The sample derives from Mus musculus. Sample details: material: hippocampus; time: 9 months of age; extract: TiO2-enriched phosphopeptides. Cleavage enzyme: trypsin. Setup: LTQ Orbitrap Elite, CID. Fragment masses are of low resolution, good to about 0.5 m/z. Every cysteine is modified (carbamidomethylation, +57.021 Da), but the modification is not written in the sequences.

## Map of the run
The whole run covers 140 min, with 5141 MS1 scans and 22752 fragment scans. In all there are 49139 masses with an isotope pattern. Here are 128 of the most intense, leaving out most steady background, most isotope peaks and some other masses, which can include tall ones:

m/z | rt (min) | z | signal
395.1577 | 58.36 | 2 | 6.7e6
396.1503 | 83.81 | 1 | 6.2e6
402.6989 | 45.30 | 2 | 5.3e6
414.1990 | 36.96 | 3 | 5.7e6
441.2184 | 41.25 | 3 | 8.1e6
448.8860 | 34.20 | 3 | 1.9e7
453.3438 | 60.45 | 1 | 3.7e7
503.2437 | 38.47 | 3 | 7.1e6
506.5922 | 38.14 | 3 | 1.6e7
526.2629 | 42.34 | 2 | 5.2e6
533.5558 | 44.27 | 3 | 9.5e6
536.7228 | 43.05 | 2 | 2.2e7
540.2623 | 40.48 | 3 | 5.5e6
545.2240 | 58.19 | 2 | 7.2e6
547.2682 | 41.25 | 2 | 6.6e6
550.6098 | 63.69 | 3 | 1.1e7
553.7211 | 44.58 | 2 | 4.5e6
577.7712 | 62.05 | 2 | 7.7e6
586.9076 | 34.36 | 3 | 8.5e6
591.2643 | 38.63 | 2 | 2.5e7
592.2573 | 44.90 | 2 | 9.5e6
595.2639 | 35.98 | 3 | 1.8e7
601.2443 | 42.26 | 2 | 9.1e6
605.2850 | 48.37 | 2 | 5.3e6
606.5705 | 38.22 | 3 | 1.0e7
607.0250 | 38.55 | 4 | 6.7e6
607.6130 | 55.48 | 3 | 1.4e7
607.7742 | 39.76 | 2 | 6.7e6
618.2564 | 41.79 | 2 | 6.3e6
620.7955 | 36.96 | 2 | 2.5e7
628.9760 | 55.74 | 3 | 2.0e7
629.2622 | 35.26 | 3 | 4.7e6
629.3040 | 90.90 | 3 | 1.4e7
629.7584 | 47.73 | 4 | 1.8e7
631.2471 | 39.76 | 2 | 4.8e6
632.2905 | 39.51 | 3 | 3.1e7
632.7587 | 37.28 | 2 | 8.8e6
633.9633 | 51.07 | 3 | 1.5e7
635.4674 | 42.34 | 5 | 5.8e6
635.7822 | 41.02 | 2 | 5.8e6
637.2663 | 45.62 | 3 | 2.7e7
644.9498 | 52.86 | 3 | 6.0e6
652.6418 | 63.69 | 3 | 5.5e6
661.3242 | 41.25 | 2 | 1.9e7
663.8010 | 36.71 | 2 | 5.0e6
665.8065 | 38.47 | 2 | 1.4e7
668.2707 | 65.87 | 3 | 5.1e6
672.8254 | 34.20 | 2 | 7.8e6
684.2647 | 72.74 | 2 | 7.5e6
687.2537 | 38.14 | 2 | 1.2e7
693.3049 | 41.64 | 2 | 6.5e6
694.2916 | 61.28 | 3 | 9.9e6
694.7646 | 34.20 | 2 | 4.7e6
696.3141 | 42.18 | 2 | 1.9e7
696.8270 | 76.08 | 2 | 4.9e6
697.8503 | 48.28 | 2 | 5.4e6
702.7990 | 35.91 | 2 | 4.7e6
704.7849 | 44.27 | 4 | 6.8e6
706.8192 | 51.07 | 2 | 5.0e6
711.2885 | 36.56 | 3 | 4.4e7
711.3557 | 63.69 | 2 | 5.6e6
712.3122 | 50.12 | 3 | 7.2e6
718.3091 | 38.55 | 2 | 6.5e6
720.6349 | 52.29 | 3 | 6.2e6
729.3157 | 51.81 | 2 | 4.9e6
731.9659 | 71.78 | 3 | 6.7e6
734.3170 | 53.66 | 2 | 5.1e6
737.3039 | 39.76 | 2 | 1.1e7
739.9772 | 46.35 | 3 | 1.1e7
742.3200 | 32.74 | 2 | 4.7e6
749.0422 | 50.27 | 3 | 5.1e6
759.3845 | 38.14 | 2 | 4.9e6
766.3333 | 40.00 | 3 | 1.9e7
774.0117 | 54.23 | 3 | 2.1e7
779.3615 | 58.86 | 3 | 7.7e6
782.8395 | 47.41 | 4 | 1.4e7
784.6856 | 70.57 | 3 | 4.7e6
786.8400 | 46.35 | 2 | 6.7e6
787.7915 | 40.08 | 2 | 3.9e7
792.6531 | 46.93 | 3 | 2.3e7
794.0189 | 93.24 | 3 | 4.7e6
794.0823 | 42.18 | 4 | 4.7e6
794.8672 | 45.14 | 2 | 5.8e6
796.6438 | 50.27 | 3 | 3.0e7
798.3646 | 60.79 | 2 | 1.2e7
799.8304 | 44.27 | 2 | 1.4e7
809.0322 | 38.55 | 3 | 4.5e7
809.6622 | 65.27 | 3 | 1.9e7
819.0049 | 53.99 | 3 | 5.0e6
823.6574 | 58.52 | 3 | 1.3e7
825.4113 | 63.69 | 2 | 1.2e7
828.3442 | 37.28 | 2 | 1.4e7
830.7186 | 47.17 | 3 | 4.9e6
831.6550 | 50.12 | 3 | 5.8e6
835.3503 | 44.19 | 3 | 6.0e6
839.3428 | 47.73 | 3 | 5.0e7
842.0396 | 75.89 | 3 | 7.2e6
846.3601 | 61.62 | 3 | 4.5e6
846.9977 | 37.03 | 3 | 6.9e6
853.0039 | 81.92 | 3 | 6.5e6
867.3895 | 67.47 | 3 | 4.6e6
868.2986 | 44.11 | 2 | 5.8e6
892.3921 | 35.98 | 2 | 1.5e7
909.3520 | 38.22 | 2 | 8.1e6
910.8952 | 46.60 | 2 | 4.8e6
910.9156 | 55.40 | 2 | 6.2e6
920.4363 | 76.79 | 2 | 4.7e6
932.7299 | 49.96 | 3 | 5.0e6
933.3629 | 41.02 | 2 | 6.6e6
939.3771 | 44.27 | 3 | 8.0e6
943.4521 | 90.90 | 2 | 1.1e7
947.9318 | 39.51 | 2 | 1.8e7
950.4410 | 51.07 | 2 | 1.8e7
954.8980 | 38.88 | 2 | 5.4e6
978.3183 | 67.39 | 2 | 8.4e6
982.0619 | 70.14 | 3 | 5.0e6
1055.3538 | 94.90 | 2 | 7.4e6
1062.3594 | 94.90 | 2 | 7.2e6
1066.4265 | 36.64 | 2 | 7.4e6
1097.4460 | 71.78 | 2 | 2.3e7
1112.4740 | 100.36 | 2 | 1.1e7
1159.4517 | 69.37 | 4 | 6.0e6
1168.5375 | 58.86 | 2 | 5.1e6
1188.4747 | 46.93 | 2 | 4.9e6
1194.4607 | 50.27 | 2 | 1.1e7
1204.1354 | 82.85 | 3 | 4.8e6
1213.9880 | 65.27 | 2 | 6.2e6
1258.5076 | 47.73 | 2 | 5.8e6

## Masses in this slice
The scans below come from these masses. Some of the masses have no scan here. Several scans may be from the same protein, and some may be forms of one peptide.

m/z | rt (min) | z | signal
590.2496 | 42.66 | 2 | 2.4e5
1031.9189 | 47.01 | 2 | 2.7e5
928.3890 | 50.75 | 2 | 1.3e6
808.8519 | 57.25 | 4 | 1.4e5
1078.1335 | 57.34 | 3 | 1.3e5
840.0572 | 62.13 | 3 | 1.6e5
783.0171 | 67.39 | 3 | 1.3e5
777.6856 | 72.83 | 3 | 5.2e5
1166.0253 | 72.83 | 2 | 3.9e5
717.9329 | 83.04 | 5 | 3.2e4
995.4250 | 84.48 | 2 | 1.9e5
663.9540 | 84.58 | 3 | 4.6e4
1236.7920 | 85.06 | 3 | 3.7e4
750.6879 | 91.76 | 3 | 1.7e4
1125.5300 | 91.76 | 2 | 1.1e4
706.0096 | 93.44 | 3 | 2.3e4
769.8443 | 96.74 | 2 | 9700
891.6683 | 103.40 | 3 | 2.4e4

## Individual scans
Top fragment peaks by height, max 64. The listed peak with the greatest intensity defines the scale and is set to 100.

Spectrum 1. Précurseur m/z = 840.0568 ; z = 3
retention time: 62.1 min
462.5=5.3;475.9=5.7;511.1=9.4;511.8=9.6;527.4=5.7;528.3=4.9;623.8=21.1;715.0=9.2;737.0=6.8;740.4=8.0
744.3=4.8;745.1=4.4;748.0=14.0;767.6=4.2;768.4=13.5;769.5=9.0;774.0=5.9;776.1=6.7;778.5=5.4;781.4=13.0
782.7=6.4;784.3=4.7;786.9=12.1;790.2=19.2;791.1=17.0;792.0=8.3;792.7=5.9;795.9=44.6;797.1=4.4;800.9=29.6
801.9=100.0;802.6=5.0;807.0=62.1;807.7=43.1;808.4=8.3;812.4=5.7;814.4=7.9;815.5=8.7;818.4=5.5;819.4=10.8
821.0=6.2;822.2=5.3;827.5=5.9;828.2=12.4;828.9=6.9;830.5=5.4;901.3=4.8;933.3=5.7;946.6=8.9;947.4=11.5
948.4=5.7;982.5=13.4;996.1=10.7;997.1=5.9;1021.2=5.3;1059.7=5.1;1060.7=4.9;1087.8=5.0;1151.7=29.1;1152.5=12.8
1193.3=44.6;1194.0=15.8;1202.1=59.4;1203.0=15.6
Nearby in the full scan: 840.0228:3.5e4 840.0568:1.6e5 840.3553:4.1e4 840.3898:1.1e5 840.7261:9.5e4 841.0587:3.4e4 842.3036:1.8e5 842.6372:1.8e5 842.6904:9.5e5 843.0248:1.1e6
Top candidate: RRGS(ph)GQDLAGPAPETLEQTEGATP
Probability correct: 0.80
Other contenders: other (prob. 0.20)
From: 3',5'-cyclic-AMP phosphodiesterase 7B (Pde7b, Q9QXQ1), if the peptide is right
Peak assignments: b23+++ (801.9), p-H3PO4+++ (807.0), b23++ (1202.1), b23-H2O++ (1193.3), b22++ (1151.7), b12++ or b13-H3PO4++ (623.8), b7-H2O+ (819.4), b9++ (511.1), y8-H2O+ (814.4), b14++ (737.0), b8++ (475.9), b9-H3PO4++ (462.5)

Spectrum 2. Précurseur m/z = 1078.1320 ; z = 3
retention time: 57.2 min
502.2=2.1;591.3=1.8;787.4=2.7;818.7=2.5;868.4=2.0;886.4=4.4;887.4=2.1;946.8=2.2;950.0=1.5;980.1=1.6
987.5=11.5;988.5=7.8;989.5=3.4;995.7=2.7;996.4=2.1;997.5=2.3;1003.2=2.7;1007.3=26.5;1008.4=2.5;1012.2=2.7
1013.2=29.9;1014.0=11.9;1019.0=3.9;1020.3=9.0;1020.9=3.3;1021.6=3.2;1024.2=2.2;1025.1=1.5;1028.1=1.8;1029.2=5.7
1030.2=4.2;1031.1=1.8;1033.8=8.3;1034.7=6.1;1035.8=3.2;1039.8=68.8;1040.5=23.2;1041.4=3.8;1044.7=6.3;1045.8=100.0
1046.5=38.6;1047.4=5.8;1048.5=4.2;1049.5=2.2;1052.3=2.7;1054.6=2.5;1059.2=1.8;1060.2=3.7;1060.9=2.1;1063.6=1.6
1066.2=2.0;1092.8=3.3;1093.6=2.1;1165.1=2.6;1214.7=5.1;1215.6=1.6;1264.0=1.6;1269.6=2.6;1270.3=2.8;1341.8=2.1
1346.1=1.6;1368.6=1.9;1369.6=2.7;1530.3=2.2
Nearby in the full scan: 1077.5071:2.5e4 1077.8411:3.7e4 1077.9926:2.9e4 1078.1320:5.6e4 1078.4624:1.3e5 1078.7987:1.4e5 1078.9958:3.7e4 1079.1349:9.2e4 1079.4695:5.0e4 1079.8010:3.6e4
Top candidate: no reliable match

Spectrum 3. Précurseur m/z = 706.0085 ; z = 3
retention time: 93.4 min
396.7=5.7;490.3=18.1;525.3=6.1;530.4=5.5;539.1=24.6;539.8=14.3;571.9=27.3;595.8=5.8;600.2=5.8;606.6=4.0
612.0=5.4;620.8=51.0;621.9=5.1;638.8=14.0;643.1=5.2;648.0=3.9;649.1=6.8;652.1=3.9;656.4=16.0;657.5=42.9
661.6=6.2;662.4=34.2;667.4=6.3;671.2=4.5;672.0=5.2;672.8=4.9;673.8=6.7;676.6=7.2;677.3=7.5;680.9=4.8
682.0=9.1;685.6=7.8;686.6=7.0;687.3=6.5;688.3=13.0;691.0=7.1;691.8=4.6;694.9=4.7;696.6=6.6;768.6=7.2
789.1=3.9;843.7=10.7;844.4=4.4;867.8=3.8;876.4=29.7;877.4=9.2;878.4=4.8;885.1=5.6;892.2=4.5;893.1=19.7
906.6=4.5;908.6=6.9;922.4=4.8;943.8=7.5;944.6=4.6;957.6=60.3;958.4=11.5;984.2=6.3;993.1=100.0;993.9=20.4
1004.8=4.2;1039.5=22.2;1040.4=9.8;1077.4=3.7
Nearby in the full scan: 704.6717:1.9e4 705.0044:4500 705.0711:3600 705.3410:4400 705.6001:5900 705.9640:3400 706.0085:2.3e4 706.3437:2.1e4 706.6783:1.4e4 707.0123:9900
Top candidate: GRLDS(ph)GQLGLYPANYVEAI
Probability correct: 0.90
From: Protein kinase C and casein kinase substrate in neurons protein 1 (Pacsin1, Q61644)
Peak assignments: b18++ (993.1), b17++ (957.6), b11++ (620.8), y8+ (876.4), b11-H3PO4++ (571.9), b10++ (539.1), y9+ (1039.5), b16++ (893.1), b10-H3PO4++ (490.3), b15++ (843.7), y9+ 13C (1040.4), y8+ 13C (877.4), b17-H3PO4++ (908.6), b10+ (1077.4)

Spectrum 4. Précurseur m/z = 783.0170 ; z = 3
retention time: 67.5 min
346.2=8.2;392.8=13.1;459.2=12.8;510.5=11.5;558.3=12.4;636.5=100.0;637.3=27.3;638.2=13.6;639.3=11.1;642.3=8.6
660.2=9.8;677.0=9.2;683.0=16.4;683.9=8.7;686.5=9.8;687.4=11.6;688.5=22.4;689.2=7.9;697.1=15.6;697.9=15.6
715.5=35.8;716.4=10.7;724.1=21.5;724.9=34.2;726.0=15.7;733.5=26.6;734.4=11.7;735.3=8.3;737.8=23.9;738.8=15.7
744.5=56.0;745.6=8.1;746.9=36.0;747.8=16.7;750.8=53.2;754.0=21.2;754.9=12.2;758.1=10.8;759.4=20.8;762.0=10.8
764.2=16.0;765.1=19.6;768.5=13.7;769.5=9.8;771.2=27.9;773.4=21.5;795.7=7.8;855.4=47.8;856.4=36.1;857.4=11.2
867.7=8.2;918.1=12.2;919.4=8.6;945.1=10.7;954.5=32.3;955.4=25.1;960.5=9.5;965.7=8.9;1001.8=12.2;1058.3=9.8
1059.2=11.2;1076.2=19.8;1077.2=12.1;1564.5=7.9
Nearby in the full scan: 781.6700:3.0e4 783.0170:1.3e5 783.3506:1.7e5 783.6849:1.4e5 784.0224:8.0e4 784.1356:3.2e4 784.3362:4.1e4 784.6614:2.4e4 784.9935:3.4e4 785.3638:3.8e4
Top candidate: GDVM(ox)S(ph)TACGTPGYVAPEVLAQK
Probability correct: 0.75
Other contenders: GDVM(ox)ST(ph)ACGTPGYVAPEVLAQK (prob. 0.20)
From: calcium/calmodulin-dependent protein kinase (Camk1d, Q3UH04)
Peak assignments for the first candidate: y12++ (636.5), p-H3PO4+++ (750.8), y8+ (855.4), b14++ (746.9), y14++ (715.5), y9+ (954.5), b15-H3PO4++ (733.5), y9+ 13C (955.4), b14-H2O++ (737.8), b15-H2O++ (773.4), b10+ (1076.2), b13++ (697.1), y7++ (392.8), y4+ (459.2), y5+ (558.3), b8+ (918.1), b19++ (1001.8), b10+ 13C (1077.2), y6+ (687.4), b7+ (758.1), b18++ (945.1), b10-H2O+ (1058.3), b7-H3PO4+ (660.2), y3+ (346.2), b13-NH3++ (689.2), y15++ (795.7)

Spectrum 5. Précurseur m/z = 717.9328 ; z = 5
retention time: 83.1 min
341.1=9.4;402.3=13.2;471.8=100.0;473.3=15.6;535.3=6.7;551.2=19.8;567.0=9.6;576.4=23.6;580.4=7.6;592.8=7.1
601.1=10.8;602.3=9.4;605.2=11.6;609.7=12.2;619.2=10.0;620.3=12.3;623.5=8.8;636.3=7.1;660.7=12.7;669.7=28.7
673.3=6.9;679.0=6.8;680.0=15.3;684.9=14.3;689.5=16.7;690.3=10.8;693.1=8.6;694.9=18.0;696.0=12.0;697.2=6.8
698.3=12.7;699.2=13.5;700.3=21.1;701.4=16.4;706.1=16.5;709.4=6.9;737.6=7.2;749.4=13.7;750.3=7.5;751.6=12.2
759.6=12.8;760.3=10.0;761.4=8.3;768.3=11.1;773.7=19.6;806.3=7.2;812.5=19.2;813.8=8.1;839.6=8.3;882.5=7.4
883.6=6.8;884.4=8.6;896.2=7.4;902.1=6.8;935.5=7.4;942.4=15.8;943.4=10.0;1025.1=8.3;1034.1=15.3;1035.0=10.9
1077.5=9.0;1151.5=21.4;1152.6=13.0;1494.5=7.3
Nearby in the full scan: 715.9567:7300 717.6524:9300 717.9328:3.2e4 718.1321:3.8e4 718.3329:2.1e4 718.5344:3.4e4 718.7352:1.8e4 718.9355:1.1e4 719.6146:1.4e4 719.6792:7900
Top candidate: GPSPLVTMTPAVPAVTPVDEESS(ph)DGEPDQEAVQR
Probability correct: 0.55
Other contenders: GPSPLVTMTPAVPAVTPVDEES(ph)SDGEPDQEAVQR (prob. 0.25); GPSPLVTMTPAVPAVT(ph)PVDEESSDGEPDQEAVQR (prob. 0.05)
From: Serine/threonine-protein kinase SIK3 (Sik3, Q6P4S6)
Peak assignments for the first candidate: y8++ (471.8), b12+ (1151.5), y13-H3PO4++ (700.3), b6+ (551.2), y8+ (942.4), y4+ (473.3), y18++ (1034.1), y13++ (749.4), y3+ (402.3), b12+ 13C (1152.6), p-H3PO4^5 (698.3), y8+ 13C (943.4), b9+ (884.4), y18-H2O++ (1025.1), y14++ (813.8)

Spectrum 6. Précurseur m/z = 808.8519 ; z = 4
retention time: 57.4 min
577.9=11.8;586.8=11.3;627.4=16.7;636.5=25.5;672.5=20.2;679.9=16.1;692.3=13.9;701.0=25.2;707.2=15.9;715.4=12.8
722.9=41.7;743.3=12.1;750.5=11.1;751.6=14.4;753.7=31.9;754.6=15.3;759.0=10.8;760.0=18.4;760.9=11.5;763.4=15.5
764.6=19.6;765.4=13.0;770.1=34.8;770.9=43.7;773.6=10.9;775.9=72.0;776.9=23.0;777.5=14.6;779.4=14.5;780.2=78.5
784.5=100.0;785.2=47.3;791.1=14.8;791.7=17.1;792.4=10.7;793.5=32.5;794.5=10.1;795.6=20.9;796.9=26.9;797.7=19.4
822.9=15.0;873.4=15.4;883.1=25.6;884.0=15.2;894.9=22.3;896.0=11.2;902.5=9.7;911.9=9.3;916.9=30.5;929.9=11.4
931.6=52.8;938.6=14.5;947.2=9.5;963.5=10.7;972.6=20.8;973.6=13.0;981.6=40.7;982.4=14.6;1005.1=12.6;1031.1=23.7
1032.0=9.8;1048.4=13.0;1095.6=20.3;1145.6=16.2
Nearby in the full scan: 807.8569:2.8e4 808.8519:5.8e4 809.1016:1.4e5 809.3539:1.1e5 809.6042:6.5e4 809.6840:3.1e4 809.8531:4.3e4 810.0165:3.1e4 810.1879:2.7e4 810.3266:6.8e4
Top candidate: KAEGATLSNATGAVESTSQAGDRGS(ph)VSS(ph)YDR
Probability correct: 0.40
Other contenders: KAEGATLSNATGAVESTSQAGDRGS(ph)VS(ph)SYDR (prob. 0.25); KAEGATLSNATGAVESTSQAGDRGSVS(ph)S(ph)YDR (prob. 0.10); other (prob. 0.25)
From: Protein kinase C and casein kinase substrate in neurons protein 1 (Pacsin1, Q61644), if the peptide is right
Peak assignments for the first candidate: p-H3PO4++++ (784.5), y17++ (981.6), y16++ (916.9), b14++ (636.5), b15++ (701.0), y18++ (1031.1), y21++ (1145.6), y5+ (707.2), y15++ (873.4), b13++ (586.8), b19++ (902.5)

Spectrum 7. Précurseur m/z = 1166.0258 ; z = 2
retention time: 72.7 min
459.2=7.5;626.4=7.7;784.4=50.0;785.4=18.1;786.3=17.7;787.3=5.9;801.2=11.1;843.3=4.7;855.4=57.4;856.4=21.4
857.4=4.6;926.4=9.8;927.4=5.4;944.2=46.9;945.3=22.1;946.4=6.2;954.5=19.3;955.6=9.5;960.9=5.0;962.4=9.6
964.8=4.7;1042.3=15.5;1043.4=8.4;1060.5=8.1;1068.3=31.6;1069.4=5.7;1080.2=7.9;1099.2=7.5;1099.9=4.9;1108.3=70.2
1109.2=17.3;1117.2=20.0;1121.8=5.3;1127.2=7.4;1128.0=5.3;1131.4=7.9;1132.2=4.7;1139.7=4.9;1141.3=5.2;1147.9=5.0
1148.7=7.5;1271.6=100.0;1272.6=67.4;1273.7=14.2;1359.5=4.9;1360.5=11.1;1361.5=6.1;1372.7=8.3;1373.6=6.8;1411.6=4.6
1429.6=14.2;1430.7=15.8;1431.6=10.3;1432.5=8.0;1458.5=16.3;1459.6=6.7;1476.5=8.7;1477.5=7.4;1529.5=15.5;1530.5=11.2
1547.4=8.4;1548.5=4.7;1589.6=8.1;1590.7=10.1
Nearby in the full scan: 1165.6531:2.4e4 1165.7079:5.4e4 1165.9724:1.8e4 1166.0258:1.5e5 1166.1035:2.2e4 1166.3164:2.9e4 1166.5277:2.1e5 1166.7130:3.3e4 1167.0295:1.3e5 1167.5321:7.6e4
Top candidate: GDVMS(ph)TACGTPGYVAPEVLAQK
Probability correct: 0.60
Other contenders: GDVMST(ph)ACGTPGYVAPEVLAQK (prob. 0.35)
From: calcium/calmodulin-dependent protein kinase (Camk1d, Q3UH04)
Peak assignments for the first candidate: y12+ (1271.6), y12+ 13C (1272.6), y8+ (855.4), y7+ (784.4), y8+ 13C (856.4), p-H3PO4++ (1117.2), y9+ (954.5), y7+ 13C (785.4), b14-H2O+ (1458.5), y14+ 13C (1430.7), b15-H2O+ (1529.5), b10-H2O+ (1042.3), y14+ (1429.6), b15-H2O+ 13C (1530.5), b10-H3PO4+ (962.4), y9+ 13C (955.6), b14+ (1476.5), b10-H2O+ 13C (1043.4), b15+ (1547.4), y13+ (1372.7), b10+ (1060.5), y4+ (459.2), b14+ 13C (1477.5), y13+ 13C (1373.6), b14-H2O+ 13C (1459.6), b13-H2O+ (1359.5), b15+ 13C (1548.5), y14-H2O+ (1411.6)

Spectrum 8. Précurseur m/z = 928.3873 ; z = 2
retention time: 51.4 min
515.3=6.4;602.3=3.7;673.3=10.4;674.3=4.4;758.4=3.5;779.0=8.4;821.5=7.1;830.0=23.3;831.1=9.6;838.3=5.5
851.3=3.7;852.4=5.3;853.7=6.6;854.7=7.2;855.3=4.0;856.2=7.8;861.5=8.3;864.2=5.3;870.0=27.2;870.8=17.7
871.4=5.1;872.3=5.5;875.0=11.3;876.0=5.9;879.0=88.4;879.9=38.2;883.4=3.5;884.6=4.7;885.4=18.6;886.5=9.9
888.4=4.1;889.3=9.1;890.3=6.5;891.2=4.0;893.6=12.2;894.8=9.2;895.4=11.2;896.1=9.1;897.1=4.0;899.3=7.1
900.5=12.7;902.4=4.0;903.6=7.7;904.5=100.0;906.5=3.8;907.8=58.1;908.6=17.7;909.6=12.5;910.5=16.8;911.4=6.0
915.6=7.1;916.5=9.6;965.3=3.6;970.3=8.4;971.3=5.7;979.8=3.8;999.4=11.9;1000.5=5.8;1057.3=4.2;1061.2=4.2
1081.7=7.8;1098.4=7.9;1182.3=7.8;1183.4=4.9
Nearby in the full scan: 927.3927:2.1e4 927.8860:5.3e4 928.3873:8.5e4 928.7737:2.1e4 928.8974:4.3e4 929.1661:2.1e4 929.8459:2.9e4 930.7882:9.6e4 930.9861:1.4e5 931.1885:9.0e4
Top candidate: S(ph)HSS(ph)PSLNPDASPVTAK picked at isotope +1
Probability correct: 0.30
Other contenders: S(ph)HSSPS(ph)LNPDASPVTAK picked at isotope +1 (prob. 0.10); SHSS(ph)PS(ph)LNPDASPVTAK picked at isotope +1 (prob. 0.10); SHS(ph)S(ph)PSLNPDASPVTAK picked at isotope +1 (prob. 0.10); other (prob. 0.40)
From: PH and SEC7 domain-containing protein 3 (Psd3, Q2PFD7), if the peptide is right
Peak assignments for the first candidate: p-H3PO4++ (879.0), y9+ (885.4), y10+ (999.4), y7+ (673.3), y9+ 13C (886.5), b8+ (970.3), b7+ (856.2), b10+ (1182.3), y5+ (515.3), y10+ 13C (1000.5), b8+ 13C (971.3), b8-H3PO4+ (872.3), b7-H2O+ (838.3), b10+ 13C (1183.4), y7+ 13C (674.3), y6+ (602.3), b7-H3PO4+ (758.4)

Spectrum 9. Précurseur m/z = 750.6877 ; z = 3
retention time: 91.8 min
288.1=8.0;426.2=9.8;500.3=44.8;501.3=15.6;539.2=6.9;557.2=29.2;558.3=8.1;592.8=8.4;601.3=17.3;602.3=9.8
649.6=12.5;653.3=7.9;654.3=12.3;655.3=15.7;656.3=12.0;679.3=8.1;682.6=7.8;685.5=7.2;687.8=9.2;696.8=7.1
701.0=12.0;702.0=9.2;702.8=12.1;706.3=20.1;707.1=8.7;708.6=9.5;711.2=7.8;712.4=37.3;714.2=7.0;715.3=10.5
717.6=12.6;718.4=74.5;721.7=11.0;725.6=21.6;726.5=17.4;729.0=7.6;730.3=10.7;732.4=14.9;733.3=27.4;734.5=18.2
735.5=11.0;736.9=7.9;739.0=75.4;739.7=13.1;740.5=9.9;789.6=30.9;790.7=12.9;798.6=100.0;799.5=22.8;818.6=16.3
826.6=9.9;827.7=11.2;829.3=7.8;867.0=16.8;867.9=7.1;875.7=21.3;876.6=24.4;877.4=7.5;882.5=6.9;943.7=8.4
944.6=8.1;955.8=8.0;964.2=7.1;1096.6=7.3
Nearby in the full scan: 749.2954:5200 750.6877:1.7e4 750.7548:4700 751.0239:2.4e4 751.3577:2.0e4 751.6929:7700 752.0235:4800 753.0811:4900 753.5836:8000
Top candidate: ENMS(ph)LPSNLQLNDLTPDLR
Probability correct: 0.85
Other contenders: ENMSLPS(ph)NLQLNDLTPDLR (prob. 0.15)
From: Transmembrane protein 25 (Tmem25, Q9DCF1)
Peak assignments for the first candidate: y14++ (798.6), p-H3PO4+++ (718.4), y4+ (500.3), y14-H2O++ (789.6), b5-H3PO4+ (557.2), b16-H3PO4++ or b15++ (875.7), y12++ (706.3), y5+ (601.3), b15-H2O++ (867.0), b5+ (655.3), y4+ 13C (501.3), y11++ (649.6), b6-H3PO4+ or b11++ (654.3), y8+ (943.7), y10++ (592.8), b5-H3PO4+ 13C (558.3), y2+ (288.1), b12++ (711.2), y7+ (829.3), b10-H3PO4+ (1096.6)

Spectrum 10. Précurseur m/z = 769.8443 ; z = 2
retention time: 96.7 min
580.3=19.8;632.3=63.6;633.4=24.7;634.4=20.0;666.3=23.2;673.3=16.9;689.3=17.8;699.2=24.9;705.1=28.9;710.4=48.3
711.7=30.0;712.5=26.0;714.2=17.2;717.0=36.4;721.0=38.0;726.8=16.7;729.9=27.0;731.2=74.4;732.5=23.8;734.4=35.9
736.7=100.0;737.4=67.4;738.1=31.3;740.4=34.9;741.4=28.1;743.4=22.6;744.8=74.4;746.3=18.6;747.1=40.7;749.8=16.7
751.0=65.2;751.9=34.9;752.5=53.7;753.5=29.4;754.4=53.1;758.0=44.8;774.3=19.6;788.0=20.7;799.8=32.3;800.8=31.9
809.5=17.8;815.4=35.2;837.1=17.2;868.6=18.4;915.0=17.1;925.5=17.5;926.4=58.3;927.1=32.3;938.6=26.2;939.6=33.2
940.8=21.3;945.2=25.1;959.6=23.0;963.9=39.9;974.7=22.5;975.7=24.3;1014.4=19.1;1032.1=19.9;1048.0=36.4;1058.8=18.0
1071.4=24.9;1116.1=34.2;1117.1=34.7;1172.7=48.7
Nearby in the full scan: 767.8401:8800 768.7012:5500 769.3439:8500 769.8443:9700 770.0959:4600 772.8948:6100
Top candidate: no peptide assigned

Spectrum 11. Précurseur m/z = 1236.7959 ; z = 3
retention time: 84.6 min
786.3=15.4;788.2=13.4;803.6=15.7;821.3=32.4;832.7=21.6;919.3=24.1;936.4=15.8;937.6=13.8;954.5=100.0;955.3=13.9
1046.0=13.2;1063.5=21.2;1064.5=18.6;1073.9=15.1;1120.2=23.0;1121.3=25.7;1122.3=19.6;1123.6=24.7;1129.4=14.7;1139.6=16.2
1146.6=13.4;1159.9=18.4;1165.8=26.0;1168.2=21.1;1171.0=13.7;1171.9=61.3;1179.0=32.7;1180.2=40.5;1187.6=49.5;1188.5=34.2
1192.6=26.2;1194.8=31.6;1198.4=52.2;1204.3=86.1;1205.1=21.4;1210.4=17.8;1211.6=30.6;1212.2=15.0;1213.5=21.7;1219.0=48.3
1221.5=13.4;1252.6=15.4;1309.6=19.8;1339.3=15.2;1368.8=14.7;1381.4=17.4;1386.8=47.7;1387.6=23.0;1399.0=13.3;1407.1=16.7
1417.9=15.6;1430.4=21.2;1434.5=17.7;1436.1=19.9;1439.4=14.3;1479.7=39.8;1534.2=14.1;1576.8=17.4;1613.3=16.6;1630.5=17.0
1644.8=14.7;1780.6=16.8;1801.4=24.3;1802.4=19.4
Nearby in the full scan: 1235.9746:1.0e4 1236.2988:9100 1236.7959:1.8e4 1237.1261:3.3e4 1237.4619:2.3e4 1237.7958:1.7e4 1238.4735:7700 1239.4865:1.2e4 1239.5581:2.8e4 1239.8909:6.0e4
Top candidate: GQTYATEWS(ph)DDES(ph)GNPFGGNEAN(deam)GGANPFEDDAK
Probability correct: 0.50
Other contenders: GQTYATEWS(ph)DDES(ph)GNPFGGNEANGGAN(deam)PFEDDAK (prob. 0.30); GQTYATEWS(ph)DDES(ph)GNPFGGN(deam)EANGGANPFEDDAK (prob. 0.05); other (prob. 0.15)
From: Protein kinase C and casein kinase substrate in neurons protein 1 (Pacsin1, Q61644)
Peak assignments for the first candidate: y19++ (954.5), p-H3PO4+++ (1204.3), y23++ (1187.6), b10+ (1219.0), y26++ (1386.8), y27++ (1479.7), y7+ (821.3), b10-H3PO4+ (1121.3), y22++ (1123.6), b15+ (1801.4), b8-H2O+ (919.3), y11+ (1120.2), b26++ (1387.6), y17++ (832.7), y27-H3PO4++ (1430.4), b10-H3PO4+ 13C (1122.3), b15+ 13C (1802.4), b13+ or y30++ (1630.5), b13-NH3+ (1613.3)

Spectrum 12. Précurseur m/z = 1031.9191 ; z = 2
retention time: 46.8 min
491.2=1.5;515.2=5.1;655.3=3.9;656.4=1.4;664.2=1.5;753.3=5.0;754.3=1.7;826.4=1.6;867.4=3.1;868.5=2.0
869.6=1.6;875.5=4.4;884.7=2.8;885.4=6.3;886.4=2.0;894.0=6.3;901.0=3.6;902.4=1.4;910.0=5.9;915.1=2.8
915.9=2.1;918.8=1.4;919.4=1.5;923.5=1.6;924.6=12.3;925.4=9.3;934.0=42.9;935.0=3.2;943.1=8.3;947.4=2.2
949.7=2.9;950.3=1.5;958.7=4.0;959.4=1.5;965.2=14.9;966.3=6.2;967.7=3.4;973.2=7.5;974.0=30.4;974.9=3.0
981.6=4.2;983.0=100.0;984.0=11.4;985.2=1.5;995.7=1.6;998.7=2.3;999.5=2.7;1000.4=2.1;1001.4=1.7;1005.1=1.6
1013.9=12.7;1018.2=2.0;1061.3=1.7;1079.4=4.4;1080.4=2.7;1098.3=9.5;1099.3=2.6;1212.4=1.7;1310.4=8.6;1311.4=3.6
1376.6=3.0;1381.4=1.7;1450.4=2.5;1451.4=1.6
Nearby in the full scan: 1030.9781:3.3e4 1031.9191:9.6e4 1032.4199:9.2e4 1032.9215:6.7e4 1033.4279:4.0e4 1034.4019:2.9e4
Top candidate: KSHS(ph)S(ph)PSLNPDAS(ph)PVTAK
Probability correct: 0.75
Other contenders: KS(ph)HSS(ph)PSLNPDAS(ph)PVTAK (prob. 0.10); other (prob. 0.15)
From: PH and SEC7 domain-containing protein 3 (Psd3, Q2PFD7)
Peak assignments for the first candidate: p-H3PO4++ (983.0), y9+ (965.2), y16++ (924.6), b9+ (1098.3), b11+ (1310.4), y5+ (515.2), y7+ (753.3), y10+ (1079.4), y7-H3PO4+ (655.3), b11+ 13C (1311.4), y9-H3PO4+ (867.4), y13+ (1376.6), y10+ 13C (1080.4), b9+ 13C (1099.3), b13-H3PO4+ (1450.4), y9-H2O+ (947.4), y9-H3PO4+ 13C (868.5), b11-H3PO4+ (1212.4), y7+ 13C (754.3), b12+ (1381.4), b13-H3PO4+ 13C (1451.4), y7-H3PO4+ 13C (656.4)

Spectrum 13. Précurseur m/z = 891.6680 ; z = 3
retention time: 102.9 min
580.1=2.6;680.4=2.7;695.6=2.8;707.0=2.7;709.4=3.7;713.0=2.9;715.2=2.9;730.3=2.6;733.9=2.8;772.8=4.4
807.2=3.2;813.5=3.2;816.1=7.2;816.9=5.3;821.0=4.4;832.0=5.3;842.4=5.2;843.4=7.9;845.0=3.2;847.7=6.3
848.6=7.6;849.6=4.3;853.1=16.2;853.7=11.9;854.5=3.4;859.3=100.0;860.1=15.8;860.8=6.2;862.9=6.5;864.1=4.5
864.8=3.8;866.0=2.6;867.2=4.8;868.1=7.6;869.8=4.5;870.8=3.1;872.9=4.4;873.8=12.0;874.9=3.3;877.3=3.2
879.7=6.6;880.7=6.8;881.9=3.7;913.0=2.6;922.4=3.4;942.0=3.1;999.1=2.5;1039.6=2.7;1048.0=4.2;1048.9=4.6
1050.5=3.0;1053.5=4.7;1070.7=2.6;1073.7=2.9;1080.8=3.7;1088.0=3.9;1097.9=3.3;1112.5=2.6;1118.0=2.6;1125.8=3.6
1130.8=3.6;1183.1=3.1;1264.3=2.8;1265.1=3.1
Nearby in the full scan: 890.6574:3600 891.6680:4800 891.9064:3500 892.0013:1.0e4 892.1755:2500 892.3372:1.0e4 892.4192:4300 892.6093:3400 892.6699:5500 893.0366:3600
Top candidate: S(ph)GSYDEASEEIT(ph)DSFWEVGNYK
Probability correct: 0.15
Other contenders: S(ph)GSYDEAS(ph)EEITDSFWEVGNYK (prob. 0.10); S(ph)GS(ph)YDEASEEITDSFWEVGNYK (prob. 0.10); S(ph)GSYDEASEEITDS(ph)FWEVGNYK (prob. 0.10); other (prob. 0.55)
From: Protein kinase C and casein kinase substrate in neurons protein 1 (Pacsin1, Q61644), if the peptide is right
Peak assignments for the first candidate: p-H3PO4+++ (859.3), y6+ (709.4), b8+ (877.3)

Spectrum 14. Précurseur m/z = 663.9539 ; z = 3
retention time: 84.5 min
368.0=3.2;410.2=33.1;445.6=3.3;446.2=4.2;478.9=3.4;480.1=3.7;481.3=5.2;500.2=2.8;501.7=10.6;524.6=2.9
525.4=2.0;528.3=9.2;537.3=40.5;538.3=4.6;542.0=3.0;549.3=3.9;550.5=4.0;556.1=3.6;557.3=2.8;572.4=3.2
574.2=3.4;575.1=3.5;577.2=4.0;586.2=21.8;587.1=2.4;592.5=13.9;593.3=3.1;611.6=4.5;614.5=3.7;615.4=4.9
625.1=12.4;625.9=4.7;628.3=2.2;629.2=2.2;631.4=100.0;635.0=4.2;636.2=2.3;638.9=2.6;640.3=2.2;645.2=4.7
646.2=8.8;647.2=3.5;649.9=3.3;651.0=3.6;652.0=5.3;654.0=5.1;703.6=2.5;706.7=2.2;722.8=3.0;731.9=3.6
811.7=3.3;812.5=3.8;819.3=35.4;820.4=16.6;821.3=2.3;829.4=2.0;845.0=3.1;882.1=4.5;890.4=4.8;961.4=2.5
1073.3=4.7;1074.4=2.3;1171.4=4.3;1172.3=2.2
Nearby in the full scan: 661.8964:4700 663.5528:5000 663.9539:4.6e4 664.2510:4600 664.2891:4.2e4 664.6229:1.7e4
Top candidate: T(ph)WCGSPPYAAPELFEGK
Probability correct: 0.95
Other contenders: TWCGS(ph)PPYAAPELFEGK (prob. 0.05)
From: Serine/threonine-protein kinase SIK3 (Sik3, Q6P4S6)
Peak assignments for the first candidate: p-H3PO4+++ (631.4), b10-H3PO4++ (537.3), y7+ (819.3), y7++ (410.2), b10++ or b11-H3PO4++ (586.2), y7+ 13C (820.4), b9-H3PO4++ (501.7), b3+ (528.3), y9++ (481.3), y8+ (890.4), b10-H3PO4+ (1073.3), b10+ (1171.4), y4+ (480.1), y14++ (731.9), b5-H3PO4+ (574.2), b2+ (368.0), a3+ (500.2), y9+ (961.4), b10-H3PO4+ 13C (1074.4), b10+ 13C (1172.3)

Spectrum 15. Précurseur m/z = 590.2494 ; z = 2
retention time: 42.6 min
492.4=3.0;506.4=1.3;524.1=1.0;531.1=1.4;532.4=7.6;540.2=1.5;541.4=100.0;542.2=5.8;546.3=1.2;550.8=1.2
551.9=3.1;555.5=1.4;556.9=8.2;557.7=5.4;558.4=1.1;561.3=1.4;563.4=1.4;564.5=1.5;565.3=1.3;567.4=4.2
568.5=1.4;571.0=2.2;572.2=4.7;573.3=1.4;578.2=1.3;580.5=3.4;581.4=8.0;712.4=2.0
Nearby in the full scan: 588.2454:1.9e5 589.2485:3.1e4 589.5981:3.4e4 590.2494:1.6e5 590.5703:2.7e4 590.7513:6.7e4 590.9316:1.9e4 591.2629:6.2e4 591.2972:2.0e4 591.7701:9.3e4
Top candidate: S(ph)RSGSIIGS(ph)R
Probability correct: 0.40
Other contenders: SRS(ph)GSIIGS(ph)R (prob. 0.20); S(ph)RSGS(ph)IIGSR (prob. 0.10); SRSGS(ph)IIGS(ph)R (prob. 0.05); other (prob. 0.25)
From: Serine/arginine-rich splicing factor 7 (Srsf7, Q8BL97), if the peptide is right
Peak assignments for the first candidate: p-H3PO4++ (541.4), p-H2O++ (581.4)

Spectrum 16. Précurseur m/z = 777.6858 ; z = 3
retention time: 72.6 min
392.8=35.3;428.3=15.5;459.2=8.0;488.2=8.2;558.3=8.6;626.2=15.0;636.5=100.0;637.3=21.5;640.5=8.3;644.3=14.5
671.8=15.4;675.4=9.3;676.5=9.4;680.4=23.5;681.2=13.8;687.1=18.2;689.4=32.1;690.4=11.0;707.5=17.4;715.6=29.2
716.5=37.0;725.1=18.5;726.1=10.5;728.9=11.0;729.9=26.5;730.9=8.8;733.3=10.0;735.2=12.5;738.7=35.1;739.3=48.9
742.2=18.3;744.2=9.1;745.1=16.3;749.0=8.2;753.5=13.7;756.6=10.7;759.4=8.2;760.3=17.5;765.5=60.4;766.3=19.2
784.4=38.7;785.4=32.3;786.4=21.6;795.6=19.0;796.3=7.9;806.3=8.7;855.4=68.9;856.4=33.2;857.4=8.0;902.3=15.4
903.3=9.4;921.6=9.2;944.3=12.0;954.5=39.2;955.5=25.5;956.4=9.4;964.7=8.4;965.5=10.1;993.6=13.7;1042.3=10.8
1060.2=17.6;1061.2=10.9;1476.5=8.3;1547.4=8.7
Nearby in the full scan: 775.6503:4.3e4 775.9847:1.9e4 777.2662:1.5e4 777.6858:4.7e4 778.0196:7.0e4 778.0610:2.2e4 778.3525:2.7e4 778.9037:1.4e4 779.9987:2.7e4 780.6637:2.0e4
Top candidate: GDVMS(ph)TACGTPGYVAPEVLAQK
Probability correct: 0.70
Other contenders: GDVMST(ph)ACGTPGYVAPEVLAQK (prob. 0.20)
From: calcium/calmodulin-dependent protein kinase (Camk1d, Q3UH04)
Peak assignments for the first candidate: y12++ (636.5), y8+ (855.4), b15-H2O++ (765.5), y9+ (954.5), y7+ (784.4), y7++ (392.8), b14++ (738.7), y8+ 13C (856.4), b13++ (689.4), y14++ (715.6), b14-H2O++ (729.9), y9+ 13C (955.5), y15++ (795.6), b15-H3PO4++ or b7-NH3+ (725.1), b7+ (742.2), y13++ (687.1), b10+ (1060.2), p-H3PO4+++ (745.1), y8++ (428.3), b8+ (902.3), b7-H3PO4+ (644.3), b19++ (993.6), b19-H3PO4++ (944.3), b10+ 13C (1061.2), b10-H2O+ (1042.3), b8+ 13C (903.3), b15+ (1547.4), y5+ (558.3), y18++ (964.7), b13-H3PO4++ (640.5), b14+ (1476.5), y4+ (459.2)

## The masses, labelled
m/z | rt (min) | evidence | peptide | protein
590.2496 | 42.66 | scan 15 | S(ph)RSGSIIGS(ph)R (only a guess) | Srsf7, if the peptide is right
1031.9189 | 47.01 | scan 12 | KSHS(ph)S(ph)PSLNPDAS(ph)PVTAK (site uncertain) | Psd3
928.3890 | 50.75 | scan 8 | S(ph)HSS(ph)PSLNPDASPVTAK picked at isotope +1 (only a guess) | Psd3, if the peptide is right
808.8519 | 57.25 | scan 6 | KAEGATLSNATGAVESTSQAGDRGS(ph)VSS(ph)YDR (only a guess) | Pacsin1, if the peptide is right
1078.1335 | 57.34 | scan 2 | unassigned | -
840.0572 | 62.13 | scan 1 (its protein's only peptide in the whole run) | RRGS(ph)GQDLAGPAPETLEQTEGATP (uncertain) | Pde7b, if the peptide is right (rests on one peptide)
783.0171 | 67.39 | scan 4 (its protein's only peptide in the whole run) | GDVM(ox)S(ph)TACGTPGYVAPEVLAQK (site uncertain) | Camk1d (rests on one peptide)
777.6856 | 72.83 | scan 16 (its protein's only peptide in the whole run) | GDVMS(ph)TACGTPGYVAPEVLAQK (site uncertain) | Camk1d (rests on one peptide)
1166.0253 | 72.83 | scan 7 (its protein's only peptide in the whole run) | GDVMS(ph)TACGTPGYVAPEVLAQK (site uncertain) | Camk1d (rests on one peptide)
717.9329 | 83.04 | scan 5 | GPSPLVTMTPAVPAVTPVDEESS(ph)DGEPDQEAVQR (site uncertain) | Sik3
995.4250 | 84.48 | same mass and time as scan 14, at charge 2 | T(ph)WCGSPPYAAPELFEGK (site uncertain) | Sik3
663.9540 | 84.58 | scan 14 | T(ph)WCGSPPYAAPELFEGK (site uncertain) | Sik3
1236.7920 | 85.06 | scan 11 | GQTYATEWS(ph)DDES(ph)GNPFGGNEAN(deam)GGANPFEDDAK (uncertain) | Pacsin1
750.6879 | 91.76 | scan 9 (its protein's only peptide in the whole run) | ENMS(ph)LPSNLQLNDLTPDLR (site uncertain) | Tmem25 (rests on one peptide)
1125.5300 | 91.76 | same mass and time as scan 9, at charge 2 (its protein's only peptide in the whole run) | ENMS(ph)LPSNLQLNDLTPDLR (site uncertain) | Tmem25 (rests on one peptide)
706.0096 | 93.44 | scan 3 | GRLDS(ph)GQLGLYPANYVEAI | Pacsin1
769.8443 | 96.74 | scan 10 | unassigned | -
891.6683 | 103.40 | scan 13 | S(ph)GSYDEASEEIT(ph)DSFWEVGNYK (only a guess) | Pacsin1, if the peptide is right

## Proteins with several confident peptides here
- Scans 3 and 11: 2 peptides of Protein kinase C and casein kinase substrate in neurons protein 1 (Pacsin1, Q61644). These scans cover residues 350-383 and 423-441 of its 441 residues. Scans 6 and 13 may belong here too.
- Scans 5 and 14: 2 peptides of Serine/threonine-protein kinase SIK3 (Sik3, Q6P4S6). These scans cover residues 221-237 and 570-603 of its 1369 residues.